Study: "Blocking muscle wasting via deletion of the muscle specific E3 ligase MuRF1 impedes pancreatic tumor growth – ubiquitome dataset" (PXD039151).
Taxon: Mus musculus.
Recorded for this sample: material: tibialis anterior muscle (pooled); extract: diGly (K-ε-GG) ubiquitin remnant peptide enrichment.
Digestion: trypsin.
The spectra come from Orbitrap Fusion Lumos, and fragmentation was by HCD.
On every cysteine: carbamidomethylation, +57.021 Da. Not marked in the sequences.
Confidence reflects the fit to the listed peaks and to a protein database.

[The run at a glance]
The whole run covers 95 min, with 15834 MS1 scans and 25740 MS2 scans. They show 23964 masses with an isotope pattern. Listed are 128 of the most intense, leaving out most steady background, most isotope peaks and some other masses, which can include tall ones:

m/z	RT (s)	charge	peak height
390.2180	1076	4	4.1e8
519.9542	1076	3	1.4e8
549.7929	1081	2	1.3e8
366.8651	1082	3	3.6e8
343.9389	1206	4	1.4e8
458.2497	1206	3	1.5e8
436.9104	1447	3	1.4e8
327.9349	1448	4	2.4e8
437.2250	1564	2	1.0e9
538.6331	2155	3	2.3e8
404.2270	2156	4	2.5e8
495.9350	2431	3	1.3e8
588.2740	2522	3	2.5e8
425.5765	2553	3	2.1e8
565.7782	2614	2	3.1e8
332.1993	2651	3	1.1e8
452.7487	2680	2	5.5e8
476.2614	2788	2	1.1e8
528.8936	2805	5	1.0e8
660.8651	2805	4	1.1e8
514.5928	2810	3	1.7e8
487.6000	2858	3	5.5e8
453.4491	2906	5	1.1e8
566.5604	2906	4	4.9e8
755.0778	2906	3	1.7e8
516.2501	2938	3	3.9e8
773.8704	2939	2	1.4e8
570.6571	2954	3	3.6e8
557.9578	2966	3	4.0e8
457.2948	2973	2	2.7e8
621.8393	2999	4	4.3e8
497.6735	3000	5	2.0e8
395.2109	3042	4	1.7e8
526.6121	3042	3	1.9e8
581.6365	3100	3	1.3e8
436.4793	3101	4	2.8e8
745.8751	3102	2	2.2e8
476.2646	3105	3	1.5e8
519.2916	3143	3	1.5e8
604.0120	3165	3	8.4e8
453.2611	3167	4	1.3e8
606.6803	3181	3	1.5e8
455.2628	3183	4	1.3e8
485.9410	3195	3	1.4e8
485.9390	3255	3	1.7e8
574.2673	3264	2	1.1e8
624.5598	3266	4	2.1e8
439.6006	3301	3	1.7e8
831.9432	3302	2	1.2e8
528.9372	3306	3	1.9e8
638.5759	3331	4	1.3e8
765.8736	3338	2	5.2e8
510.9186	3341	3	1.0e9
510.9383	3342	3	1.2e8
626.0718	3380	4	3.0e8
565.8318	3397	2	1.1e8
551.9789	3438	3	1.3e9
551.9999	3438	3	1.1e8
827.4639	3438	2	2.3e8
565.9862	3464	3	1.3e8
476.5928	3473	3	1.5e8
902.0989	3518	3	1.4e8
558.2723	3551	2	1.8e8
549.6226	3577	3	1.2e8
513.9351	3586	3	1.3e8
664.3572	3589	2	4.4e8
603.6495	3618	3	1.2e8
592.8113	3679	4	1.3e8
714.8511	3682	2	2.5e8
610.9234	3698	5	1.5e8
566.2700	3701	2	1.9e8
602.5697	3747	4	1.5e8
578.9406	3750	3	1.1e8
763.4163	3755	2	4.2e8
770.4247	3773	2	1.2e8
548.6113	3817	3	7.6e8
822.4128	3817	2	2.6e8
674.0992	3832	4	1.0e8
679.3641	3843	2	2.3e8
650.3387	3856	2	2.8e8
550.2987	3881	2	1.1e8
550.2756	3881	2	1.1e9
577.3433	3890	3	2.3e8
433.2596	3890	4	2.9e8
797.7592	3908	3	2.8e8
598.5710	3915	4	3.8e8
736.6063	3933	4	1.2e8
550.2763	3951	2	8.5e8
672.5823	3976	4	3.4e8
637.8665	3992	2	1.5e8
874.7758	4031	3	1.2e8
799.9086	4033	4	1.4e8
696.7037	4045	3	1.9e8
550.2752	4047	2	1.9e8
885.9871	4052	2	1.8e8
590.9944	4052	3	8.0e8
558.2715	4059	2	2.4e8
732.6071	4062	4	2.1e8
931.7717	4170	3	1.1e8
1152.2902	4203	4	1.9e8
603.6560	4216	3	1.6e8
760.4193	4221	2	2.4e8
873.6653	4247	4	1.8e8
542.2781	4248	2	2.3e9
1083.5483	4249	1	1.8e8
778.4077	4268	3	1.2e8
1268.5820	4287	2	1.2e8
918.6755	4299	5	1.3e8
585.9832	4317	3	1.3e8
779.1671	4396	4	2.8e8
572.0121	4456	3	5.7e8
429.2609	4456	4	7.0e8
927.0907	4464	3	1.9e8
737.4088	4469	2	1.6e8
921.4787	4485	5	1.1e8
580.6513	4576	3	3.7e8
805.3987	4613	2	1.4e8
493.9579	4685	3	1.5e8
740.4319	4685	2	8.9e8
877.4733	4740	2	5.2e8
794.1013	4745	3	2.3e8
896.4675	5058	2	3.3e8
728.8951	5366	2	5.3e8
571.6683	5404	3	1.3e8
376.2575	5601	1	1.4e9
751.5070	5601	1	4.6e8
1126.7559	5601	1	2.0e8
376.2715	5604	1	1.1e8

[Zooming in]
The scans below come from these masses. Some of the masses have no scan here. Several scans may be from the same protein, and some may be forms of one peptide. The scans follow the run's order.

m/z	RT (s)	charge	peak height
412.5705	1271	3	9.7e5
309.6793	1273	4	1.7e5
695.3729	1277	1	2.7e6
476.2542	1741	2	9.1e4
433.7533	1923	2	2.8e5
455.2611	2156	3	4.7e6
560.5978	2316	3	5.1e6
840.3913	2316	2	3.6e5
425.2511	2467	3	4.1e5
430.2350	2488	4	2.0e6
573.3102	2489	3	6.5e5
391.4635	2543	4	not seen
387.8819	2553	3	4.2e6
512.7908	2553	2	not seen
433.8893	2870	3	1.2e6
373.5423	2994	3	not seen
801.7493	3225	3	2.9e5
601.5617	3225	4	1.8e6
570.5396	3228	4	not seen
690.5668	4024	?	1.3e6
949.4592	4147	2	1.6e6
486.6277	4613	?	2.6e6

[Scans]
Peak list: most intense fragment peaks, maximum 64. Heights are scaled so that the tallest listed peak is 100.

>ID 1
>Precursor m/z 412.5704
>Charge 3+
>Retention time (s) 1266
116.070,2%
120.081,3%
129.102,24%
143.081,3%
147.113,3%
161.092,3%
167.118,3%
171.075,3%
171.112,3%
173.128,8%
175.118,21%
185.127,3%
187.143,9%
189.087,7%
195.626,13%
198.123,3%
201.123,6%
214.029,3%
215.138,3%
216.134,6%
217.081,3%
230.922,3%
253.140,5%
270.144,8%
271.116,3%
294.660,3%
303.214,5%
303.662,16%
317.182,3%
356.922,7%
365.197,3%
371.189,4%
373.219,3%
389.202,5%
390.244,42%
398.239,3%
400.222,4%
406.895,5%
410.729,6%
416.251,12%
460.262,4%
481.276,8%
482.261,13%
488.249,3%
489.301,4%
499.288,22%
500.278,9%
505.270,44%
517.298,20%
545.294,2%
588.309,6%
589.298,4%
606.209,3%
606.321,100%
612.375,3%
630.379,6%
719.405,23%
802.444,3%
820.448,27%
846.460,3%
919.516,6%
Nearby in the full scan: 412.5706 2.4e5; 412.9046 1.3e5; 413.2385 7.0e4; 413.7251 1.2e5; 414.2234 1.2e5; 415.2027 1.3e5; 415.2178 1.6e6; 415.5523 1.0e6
Candidate sequences: {"KSTVTITDSKR": 0.99}
Ions assigned:
ion	m/z
int. ST-CO	161.092
int. ST-H2O	171.075
int. TV-CO	173.128
y1	175.118
int. TI-CO	187.143
int. ST	189.087
y3++	195.626
b2-H2O	198.123
int. TV	201.123
int. TI	215.138
b2	216.134
int. TD	217.081
y4++	253.140
y5-H2O++	294.660
y2	303.214
y5++	303.662
b3	317.182
y3-NH3	373.219
int. STVT	389.202
y3	390.244
b4-H2O	398.239
precursor-NH3+++	406.895
y7++	410.729
b4	416.251
y8++	460.262
y4-NH3	488.249
a5	489.301
b5-H2O	499.288
b5-NH3	500.278
y4	505.270
b5	517.298
y10-H2O++	545.294
y5-H2O	588.309
y5-NH3	589.298
y5	606.321
b6-H2O	612.375
b6	630.379
y6	719.405
y7-H2O	802.444
y7	820.448
b8	846.460
y8	919.516

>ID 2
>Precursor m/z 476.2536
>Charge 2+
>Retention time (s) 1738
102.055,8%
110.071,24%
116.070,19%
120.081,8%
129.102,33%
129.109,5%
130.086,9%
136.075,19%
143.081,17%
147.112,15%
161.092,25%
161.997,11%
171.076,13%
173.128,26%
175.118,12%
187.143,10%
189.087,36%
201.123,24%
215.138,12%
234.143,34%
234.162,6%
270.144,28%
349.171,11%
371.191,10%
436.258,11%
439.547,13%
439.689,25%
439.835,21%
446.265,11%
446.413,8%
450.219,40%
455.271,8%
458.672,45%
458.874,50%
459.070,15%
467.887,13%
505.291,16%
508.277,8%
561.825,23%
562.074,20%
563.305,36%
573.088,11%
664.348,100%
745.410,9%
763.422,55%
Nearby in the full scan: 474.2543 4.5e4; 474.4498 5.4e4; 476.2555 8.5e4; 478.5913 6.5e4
Candidate sequences: {"STVTITDSK": 0.99}
Ions assigned:
ion	m/z
y1-H2O	129.102
y1-NH3	130.086
y1	147.112
a2	161.092
b2-H2O	171.076
int. TV-CO	173.128
int. TI-CO	187.143
b2	189.087
int. TV	201.123
int. TI	215.138
y2	234.143
b3-H2O	270.144
y3	349.171
b4-H2O	371.191
y4	450.219
y5	563.305
y6	664.348
y7-H2O	745.410
y7	763.422

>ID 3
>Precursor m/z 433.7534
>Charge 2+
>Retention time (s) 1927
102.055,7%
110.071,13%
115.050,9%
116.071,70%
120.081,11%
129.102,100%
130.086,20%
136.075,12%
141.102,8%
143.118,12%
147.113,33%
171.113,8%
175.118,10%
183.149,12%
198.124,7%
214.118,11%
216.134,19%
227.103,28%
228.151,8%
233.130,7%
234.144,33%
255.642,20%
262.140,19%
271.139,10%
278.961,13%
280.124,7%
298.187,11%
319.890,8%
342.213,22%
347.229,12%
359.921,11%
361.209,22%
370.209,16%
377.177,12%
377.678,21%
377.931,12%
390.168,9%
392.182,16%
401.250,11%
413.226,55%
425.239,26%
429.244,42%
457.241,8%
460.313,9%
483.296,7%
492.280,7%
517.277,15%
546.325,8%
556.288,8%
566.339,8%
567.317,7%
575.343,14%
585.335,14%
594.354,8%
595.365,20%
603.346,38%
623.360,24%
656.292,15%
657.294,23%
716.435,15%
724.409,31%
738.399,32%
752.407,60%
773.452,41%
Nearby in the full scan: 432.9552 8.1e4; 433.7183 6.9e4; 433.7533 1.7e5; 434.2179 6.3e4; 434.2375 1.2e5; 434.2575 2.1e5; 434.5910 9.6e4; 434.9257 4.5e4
Candidate sequences: {"KYDIISK": 0.99}
Ions assigned:
ion	m/z
y1-H2O	129.102
y1-NH3	130.086
immonium Y	136.075
y1	147.113
y2-H2O	216.134
y2	234.144
y3	347.229
b3-NH3	390.168
precursor-NH3++	425.239
y4	460.313
y5	575.343
y6	738.399

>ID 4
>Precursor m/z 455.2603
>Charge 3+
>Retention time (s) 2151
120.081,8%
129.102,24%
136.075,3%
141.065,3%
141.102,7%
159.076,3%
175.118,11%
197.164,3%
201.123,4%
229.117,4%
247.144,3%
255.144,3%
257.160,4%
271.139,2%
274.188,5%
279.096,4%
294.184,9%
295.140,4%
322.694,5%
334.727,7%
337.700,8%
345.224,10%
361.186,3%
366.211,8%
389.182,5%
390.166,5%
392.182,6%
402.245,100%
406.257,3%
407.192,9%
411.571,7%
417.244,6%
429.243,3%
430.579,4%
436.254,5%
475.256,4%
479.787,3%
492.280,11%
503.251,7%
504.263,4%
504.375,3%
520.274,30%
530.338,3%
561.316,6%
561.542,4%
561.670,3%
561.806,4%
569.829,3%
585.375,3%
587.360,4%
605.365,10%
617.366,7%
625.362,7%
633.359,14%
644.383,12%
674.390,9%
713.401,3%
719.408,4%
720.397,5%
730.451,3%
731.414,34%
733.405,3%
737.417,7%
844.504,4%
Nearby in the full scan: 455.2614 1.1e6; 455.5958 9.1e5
Compared with scan 3, this peptide measures about 497.27 Da heavier. Shifted by that mass: scan 3's y1 to 644.383 (y5 here), y2 to 731.414 (y6 here), y3 to 844.504 (y7 here).
Candidate sequences: {"KYDIISK[GG]GAVR": 0.99}
Ions assigned:
ion	m/z
immonium Y	136.075
y1	175.118
int. IS	201.123
int. DI	229.117
y2-NH3	257.160
y2	274.188
int. YD	279.096
y5++	322.694
y3	345.224
y6++	366.211
b3-H2O	389.182
b3-NH3	390.166
int. YDI	392.182
y4	402.245
b3	407.192
a4	492.280
b4-NH3	503.251
b4	520.274
a5	605.365
b5	633.359
y5	644.383
y6-H2O	713.401
b6	720.397
y6	731.414
y7	844.504

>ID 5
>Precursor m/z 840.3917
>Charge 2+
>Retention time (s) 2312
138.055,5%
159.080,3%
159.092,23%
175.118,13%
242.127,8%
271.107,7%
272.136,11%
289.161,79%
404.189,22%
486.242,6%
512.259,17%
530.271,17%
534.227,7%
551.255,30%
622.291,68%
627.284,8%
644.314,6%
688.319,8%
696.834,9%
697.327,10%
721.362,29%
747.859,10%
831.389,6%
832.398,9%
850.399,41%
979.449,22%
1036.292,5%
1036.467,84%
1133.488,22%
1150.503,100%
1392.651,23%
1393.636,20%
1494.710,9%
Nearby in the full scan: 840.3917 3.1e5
Candidate sequences: {"WTK[GG]NGEEVAFDNR": 0.99}
Ions assigned:
ion	m/z
immonium W	159.092
y1	175.118
y2-NH3	272.136
y2	289.161
y3	404.189
b3-H2O	512.259
b3	530.271
y4-NH3	534.227
y4	551.255
y5	622.291
b4-NH3	627.284
b4	644.314
y11-NH3++	688.319
y11++	696.834
y6	721.362
precursor-H2O++	831.389
y7-H2O	832.398
y7	850.399
y8	979.449
y9	1036.467
y10-NH3	1133.488
y10	1150.503
y11	1392.651

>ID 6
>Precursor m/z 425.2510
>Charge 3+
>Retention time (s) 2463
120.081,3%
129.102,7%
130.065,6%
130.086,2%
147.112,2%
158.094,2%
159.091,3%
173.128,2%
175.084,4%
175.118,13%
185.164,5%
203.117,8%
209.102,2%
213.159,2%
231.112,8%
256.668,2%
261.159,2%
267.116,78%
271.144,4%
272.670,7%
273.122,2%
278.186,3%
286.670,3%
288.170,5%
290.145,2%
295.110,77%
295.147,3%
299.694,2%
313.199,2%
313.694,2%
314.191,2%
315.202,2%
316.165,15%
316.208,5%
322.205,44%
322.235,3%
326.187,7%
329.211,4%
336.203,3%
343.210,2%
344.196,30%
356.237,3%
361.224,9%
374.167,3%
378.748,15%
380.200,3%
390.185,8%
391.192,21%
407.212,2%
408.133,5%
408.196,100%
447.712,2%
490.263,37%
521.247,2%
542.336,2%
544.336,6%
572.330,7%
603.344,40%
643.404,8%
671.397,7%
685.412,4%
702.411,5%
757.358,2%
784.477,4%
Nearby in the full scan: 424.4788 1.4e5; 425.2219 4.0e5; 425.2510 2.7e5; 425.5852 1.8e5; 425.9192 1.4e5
Candidate sequences: {"RKTWVLVTDR": 0.99}
Ions assigned:
ion	m/z
y1-NH3	158.094
immonium W	159.091
y1	175.118
y2-NH3	273.122
b4++	286.670
y2	290.145
b5++	336.203
y3-NH3	374.167
y3	391.192
y4	490.263
a4	544.336
b4	572.330
y5	603.344
a5	643.404
b5	671.397
y6	702.411
b6	784.477

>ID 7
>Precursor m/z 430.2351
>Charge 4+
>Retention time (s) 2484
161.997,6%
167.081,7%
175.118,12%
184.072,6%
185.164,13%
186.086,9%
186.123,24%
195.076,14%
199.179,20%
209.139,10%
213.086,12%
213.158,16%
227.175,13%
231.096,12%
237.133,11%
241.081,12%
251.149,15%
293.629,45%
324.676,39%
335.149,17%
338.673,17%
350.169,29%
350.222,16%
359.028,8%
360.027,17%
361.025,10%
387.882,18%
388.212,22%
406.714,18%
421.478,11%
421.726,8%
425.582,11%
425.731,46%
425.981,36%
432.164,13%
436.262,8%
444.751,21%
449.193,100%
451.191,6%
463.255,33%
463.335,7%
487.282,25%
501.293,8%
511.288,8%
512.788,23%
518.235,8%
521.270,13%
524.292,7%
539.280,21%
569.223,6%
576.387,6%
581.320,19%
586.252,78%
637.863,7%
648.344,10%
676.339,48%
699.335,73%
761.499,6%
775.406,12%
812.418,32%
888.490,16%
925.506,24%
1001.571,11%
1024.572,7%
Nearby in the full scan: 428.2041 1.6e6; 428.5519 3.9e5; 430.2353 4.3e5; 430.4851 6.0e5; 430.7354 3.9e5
Candidate sequences: {"EEGKIHVLILHNCR": 0.99}
Ions assigned:
ion	m/z
y1	175.118
int. VL-CO	185.164
int. GK	186.123
int. LI-CO	199.179
int. HV-CO	209.139
int. VL	213.158
int. LI	227.175
a2	231.096
int. HV	237.133
b2-H2O	241.081
int. IH	251.149
y4++	293.629
y2	335.149
b6-H2O++	338.673
y5++	350.169
y9+++	387.882
b7-H2O++	388.212
y6++	406.714
y10+++	425.582
precursor-H2O++++	425.731
precursor-NH3++++	425.981
y3-NH3	432.164
b8-H2O++	444.751
y3	449.193
y7++	463.255
y12+++	487.282
b9-H2O++	501.293
y8++	512.788
b5-H2O	539.280
y4-NH3	569.223
y9++	581.320
y4	586.252
y10++	637.863
b6-H2O	676.339
y5	699.335
b7-H2O	775.406
y6	812.418
b8-H2O	888.490
y7	925.506
b9-H2O	1001.571
y8	1024.572

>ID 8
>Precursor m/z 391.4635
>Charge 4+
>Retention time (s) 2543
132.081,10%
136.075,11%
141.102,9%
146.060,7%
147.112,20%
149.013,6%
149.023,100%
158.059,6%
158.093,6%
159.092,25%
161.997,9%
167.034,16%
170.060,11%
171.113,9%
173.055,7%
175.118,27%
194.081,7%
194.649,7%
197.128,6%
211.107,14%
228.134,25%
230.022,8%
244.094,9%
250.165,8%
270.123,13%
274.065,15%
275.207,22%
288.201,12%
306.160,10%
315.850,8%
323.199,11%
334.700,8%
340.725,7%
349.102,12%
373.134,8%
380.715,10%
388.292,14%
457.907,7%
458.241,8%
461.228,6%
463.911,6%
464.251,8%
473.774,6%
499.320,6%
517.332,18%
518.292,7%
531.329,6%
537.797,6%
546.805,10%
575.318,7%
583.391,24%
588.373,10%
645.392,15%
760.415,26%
Candidate sequences: {"VQWFK[GG]DGAEIKK": 0.99}
Ions assigned:
ion	m/z
y1	147.112
immonium W	159.092
y3++	194.649
b2-NH3	211.107
b2	228.134
int. DGA	244.094
y4-H2O++	250.165
y2	275.207
y6++	323.199
int. DGAE	373.134
y7++	380.715
y3	388.292
y4-H2O	499.320
y4	517.332
y9++	575.318
y5	588.373
y6	645.392
y7	760.415

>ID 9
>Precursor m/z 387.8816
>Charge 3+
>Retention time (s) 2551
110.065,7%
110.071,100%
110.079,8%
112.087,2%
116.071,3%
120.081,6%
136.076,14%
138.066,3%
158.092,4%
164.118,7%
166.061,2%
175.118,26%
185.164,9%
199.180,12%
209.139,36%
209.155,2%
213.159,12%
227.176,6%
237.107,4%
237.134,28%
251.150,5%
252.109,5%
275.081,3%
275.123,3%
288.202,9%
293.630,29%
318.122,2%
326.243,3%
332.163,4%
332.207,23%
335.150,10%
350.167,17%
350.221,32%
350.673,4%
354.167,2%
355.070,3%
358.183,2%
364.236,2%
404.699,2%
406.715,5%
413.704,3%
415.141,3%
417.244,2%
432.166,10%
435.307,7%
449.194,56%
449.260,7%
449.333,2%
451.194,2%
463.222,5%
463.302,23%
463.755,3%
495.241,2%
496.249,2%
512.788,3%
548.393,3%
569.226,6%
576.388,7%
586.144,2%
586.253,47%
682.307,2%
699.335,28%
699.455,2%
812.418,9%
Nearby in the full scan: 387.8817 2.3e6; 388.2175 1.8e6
Against scan 7, this peptide measures about 556.29 Da lighter. The peaks in common include scan 7's y3, y4, y4++, y5, y5++, y6, y6++ and y8++.
Candidate sequences: {"HVLILHNCR": 0.99}
Ions assigned:
ion	m/z
b2-H2O++	110.065
immonium H	110.071
immonium R-NH3	112.087
y1-NH3	158.092
y1	175.118
int. VL-CO	185.164
int. LI-CO	199.180
a2	209.139
int. VL	213.159
int. LI	227.176
b2	237.134
int. LH	251.150
int. HN	252.109
int. NC	275.081
y4++	293.630
y2-NH3	318.122
int. VLI	326.243
b3-H2O	332.207
y2	335.150
y5++	350.167
b3	350.221
int. ILH	364.236
y6++	406.715
y3-NH3	432.166
a4	435.307
y3	449.194
b4	463.302
y8++	512.788
a5	548.393
y4-NH3	569.226
b5	576.388
y4	586.253
y5-NH3	682.307
y5	699.335
y6	812.418

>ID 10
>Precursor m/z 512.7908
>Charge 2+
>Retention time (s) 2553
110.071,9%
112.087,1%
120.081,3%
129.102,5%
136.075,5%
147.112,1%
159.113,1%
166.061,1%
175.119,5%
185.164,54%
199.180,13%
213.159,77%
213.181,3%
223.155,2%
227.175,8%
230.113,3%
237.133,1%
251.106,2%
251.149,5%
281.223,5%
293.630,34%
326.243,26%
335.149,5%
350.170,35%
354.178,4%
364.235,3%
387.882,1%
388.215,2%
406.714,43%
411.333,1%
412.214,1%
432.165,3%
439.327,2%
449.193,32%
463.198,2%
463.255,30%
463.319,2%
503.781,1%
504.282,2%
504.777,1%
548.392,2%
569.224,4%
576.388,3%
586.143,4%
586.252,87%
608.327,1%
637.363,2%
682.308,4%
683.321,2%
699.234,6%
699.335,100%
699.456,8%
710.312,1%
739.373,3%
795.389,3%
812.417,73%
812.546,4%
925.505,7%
Relative to scan 9, this peptide measures about 137.06 Da lighter. The peaks in common include that scan's y2, y3, y4, y4++, y5, y5++, y6 and y6++. Shifted by that mass: that scan's b3 to 213.159 (b2 here), b4 to 326.243 (b3 here), b5 to 439.327 (b4 here).
Candidate sequences: {"VLILHNCR": 0.99}
Ions assigned:
ion	m/z
immonium H	110.071
immonium R-NH3	112.087
y1	175.119
a2	185.164
int. LI-CO	199.180
b2	213.159
int. LH-CO	223.155
int. LI	227.175
int. LH	251.149
y4++	293.630
b3	326.243
y2	335.149
y5++	350.170
int. ILH	364.235
y6++	406.714
a4	411.333
y3-NH3	432.165
b4	439.327
y3	449.193
y7++	463.255
precursor-H2O++	503.781
precursor-NH3++	504.282
a5	548.392
y4-NH3	569.224
b5	576.388
y4	586.252
y5-NH3	682.308
y5	699.335
y6-NH3	795.389
y6	812.417
y7	925.505

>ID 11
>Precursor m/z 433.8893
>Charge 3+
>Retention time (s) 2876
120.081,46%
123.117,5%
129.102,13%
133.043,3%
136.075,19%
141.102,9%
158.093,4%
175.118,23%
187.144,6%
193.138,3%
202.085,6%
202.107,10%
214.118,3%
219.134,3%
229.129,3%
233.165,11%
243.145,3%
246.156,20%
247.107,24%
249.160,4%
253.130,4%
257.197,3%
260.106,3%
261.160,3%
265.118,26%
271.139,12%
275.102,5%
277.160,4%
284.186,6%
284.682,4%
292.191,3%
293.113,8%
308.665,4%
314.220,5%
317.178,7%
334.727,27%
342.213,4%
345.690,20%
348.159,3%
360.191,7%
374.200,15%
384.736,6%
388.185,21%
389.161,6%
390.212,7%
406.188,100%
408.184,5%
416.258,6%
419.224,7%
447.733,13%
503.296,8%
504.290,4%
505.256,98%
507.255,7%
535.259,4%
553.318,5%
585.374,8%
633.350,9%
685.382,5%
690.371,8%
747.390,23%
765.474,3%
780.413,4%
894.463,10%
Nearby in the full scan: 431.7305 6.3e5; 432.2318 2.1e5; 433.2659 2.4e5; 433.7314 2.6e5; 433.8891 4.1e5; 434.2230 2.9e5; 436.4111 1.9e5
Candidate sequences: {"EYLFK[GG]VCAR": 0.99}
Ions assigned:
ion	m/z
immonium F	120.081
immonium C(cam)	133.043
immonium Y	136.075
y1-NH3	158.093
y1	175.118
y2-NH3	229.129
int. LF-CO	233.165
y2	246.156
y4++	253.130
int. VC	260.106
int. LF	261.160
a2	265.118
b2-H2O	275.102
b2	293.113
int. K[GG]V-CO	314.220
int. K[GG]V	342.213
y5++	374.200
b3-H2O	388.185
y3-NH3	389.161
int. FK[GG]	390.212
y3	406.188
b6++	447.733
int. LFK[GG]	503.296
y4	505.256
b4-H2O	535.259
y5	747.390
b6	894.463

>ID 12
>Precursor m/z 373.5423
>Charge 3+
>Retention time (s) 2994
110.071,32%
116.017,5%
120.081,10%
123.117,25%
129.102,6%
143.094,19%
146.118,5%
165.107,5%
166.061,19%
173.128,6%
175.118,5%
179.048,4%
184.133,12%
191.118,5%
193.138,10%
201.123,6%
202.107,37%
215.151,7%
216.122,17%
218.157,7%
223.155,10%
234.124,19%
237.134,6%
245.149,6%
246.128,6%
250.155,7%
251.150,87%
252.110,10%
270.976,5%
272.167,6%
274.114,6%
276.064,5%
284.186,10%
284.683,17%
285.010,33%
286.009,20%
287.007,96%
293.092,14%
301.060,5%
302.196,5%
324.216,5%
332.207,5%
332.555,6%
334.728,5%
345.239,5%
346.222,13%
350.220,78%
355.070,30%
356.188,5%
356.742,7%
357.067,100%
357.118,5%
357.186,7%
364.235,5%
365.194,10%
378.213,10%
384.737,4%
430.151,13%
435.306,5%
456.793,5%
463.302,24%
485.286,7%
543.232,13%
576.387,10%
Candidate sequences: {"IHVLILHNC": 0.99}
Ions assigned:
ion	m/z
immonium H	110.071
y1	179.048
a2	223.155
b2	251.150
y2-NH3	276.064
y2	293.092
b3-H2O	332.207
b6++	345.239
b3	350.220
int. ILH	364.235
int. LHN	365.194
y3	430.151
a4	435.306
b4	463.302
y4	543.232
b5	576.387

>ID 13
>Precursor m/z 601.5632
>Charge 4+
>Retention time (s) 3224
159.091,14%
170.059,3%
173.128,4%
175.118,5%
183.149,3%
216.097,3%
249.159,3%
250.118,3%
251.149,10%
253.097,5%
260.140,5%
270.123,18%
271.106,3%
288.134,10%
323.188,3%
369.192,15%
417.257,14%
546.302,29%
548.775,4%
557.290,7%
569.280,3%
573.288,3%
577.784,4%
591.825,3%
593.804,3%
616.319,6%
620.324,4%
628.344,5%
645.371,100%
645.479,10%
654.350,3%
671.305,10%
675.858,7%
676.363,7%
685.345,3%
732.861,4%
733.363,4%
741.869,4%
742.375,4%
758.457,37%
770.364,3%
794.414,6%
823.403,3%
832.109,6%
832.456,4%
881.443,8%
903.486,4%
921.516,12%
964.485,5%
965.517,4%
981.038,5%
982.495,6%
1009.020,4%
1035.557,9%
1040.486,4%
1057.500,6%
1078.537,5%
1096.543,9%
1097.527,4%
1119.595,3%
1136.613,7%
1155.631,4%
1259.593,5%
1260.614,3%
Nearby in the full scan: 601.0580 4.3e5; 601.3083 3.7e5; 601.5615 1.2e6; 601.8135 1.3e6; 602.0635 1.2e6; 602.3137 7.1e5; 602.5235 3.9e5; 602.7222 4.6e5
Candidate sequences: {"WTVPEKDGGSPITNYIVEK[GG]R": 0.99}
Ions assigned:
ion	m/z
immonium W	159.091
y1	175.118
int. TN	216.097
a2	260.140
b2-H2O	270.123
b2	288.134
y4++	323.188
b3-H2O	369.192
y2	417.257
y3	546.302
b11++	577.784
y4-NH3	628.344
y4	645.371
b14-H2O++	732.861
b14-NH3++	733.363
b14++	741.869
b14++ M+1	742.375
y5	758.457
b15++	823.403
y6	921.516
y17++	1009.020
y7	1035.557
b10-NH3	1040.486
b10	1057.500
y8-NH3	1119.595
y8	1136.613

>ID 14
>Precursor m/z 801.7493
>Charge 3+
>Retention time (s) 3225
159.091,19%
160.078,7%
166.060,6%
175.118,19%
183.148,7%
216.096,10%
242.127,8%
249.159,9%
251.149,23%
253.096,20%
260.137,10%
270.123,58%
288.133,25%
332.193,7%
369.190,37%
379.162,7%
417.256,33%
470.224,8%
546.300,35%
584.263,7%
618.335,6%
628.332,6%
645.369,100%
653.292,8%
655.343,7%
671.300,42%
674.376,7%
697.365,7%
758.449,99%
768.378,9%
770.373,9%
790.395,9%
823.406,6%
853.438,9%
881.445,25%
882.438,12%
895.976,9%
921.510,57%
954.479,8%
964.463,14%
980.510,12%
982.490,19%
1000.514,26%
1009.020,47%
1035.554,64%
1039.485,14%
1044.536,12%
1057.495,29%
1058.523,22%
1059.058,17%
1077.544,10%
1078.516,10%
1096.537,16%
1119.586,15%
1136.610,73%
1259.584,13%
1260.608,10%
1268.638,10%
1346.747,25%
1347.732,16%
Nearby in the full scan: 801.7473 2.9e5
The same neutral mass as scan 13, at another charge and at about the same time. The peaks in common include that scan's y2, y3, y4, y5, y6, y7, y8 and y17++.
Candidate sequences: {"WTVPEKDGGSPITNYIVEK[GG]R": 0.99}
Ions assigned:
ion	m/z
immonium W	159.091
y1	175.118
int. TN	216.096
a2	260.137
b2-H2O	270.123
b2	288.133
b3-H2O	369.190
int. TNY	379.162
y2	417.256
int. PEKD	470.224
y3	546.300
int. PEKDGG	584.263
y4-NH3	628.332
y4	645.369
y5	758.449
b15++	823.406
y15++	895.976
y6	921.510
y17-NH3++	1000.514
y17++	1009.020
y7	1035.554
b10-H2O	1039.485
b10	1057.495
y8-NH3	1119.586
y8	1136.610
y10	1346.747

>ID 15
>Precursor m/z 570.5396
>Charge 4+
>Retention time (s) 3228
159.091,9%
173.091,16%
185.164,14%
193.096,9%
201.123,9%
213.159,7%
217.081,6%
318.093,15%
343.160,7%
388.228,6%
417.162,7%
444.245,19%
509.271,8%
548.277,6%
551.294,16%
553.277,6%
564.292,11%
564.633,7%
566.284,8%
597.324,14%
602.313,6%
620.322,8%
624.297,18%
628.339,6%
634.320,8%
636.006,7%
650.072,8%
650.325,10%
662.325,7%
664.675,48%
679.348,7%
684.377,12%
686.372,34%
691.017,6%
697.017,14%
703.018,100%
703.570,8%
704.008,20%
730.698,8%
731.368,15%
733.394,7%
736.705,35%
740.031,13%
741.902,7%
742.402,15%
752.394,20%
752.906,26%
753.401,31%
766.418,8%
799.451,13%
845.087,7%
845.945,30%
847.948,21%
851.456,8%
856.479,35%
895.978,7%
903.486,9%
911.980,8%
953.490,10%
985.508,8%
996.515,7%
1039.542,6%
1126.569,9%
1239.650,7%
Candidate sequences: {"ATDSDVWHKLSSTVKDTNFK": 0.99}
Ions assigned:
ion	m/z
immonium W	159.091
b2	173.091
int. LS	201.123
int. TD	217.081
int. DSD	318.093
int. DSDV	417.162
int. TVKD	444.245
y4	509.271
y14+++	564.292
precursor-NH3++++	566.284
y15+++	597.324
y11++	620.322
y5	624.297
y17+++	664.675
y12++	684.377
y18+++	703.018
y19+++	736.705
y6	752.394
y13++	752.906
y13++ M+1	753.401
y14++	845.945
y7	851.456
y17++	996.515
y9	1039.542
y10	1126.569
y11	1239.650

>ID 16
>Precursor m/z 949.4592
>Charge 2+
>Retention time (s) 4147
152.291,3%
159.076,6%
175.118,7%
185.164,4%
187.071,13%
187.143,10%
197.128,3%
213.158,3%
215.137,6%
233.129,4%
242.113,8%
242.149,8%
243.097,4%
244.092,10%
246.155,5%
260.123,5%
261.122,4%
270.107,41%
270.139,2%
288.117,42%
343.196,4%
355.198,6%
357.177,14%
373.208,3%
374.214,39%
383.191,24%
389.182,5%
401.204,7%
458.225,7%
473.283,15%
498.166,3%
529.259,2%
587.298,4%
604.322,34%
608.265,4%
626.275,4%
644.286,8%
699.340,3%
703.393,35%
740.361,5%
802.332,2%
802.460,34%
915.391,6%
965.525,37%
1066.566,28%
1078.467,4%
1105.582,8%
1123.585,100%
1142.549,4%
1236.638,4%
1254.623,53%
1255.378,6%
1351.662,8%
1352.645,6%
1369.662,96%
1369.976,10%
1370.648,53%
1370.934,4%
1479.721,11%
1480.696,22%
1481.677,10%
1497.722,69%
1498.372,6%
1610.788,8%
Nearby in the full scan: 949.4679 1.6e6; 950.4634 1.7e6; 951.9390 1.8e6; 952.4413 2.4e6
Candidate sequences: {"DATLQDMGTYVVMVGAAR": 0.99}
Ions assigned:
ion	m/z
a2	159.076
y1	175.118
b2	187.071
int. TL-CO	187.143
int. TL-H2O	197.128
int. TL	215.137
int. LQ	242.149
int. QD	244.092
y2	246.155
a3	260.123
b3-H2O	270.107
b3	288.117
int. TLQ	343.196
int. LQD	357.177
a4	373.208
y4	374.214
b4-H2O	383.191
b4	401.204
int. TLQD	458.225
y5	473.283
b5	529.259
y6-NH3	587.298
y6	604.322
b6-H2O	626.275
b6	644.286
y7	703.393
y14-H2O++	740.361
y8	802.460
b9-H2O	915.391
y9	965.525
y10	1066.566
b10-H2O	1078.467
y11-H2O	1105.582
y11	1123.585
y12-H2O	1236.638
y12	1254.623
y13-H2O	1351.662
y13-NH3	1352.645
y13	1369.662
y14-H2O	1479.721
y14-NH3	1480.696
y14	1497.722
y15	1610.788

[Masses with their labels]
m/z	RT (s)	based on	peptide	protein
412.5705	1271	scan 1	KSTVTITDSKR	Ttn
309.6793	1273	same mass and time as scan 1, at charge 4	KSTVTITDSKR	Ttn
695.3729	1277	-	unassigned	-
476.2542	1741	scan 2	STVTITDSK	Ttn
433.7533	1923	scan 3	KYDIISK	Ttn
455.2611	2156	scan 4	KYDIISK[GG]GAVR	Ttn
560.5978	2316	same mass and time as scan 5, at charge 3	WTK[GG]NGEEVAFDNR	Ttn
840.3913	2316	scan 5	WTK[GG]NGEEVAFDNR	Ttn
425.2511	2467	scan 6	RKTWVLVTDR	Ttn
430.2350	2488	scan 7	EEGKIHVLILHNCR	Ttn
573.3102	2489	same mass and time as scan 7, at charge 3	EEGKIHVLILHNCR	Ttn
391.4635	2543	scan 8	VQWFK[GG]DGAEIKK	Ttn
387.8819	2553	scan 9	HVLILHNCR	Ttn
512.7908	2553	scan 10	VLILHNCR	Ttn
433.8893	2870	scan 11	EYLFK[GG]VCAR	Ttn
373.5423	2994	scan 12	IHVLILHNC	Ttn
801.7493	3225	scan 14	WTVPEKDGGSPITNYIVEK[GG]R	Ttn
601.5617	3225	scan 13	WTVPEKDGGSPITNYIVEK[GG]R	Ttn
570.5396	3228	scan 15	ATDSDVWHKLSSTVKDTNFK	Ttn
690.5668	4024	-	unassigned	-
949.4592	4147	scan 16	DATLQDMGTYVVMVGAAR	Ttn
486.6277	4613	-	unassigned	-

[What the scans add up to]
- Scans 1, 2, 3, 4, 5, 6, 7, 8, 9, 10, 11, 12, 13, 14, 15 and 16: 15 peptides of Titin (Ttn, A2ASS6). These scans cover residues 13945-13958, 14193-14204, 14207-14217, 14401-14418, 14555-14567, 14922-14931, 15345-15353, 15534-15544, 15613-15632 and 15893-15912 of its 35213 residues.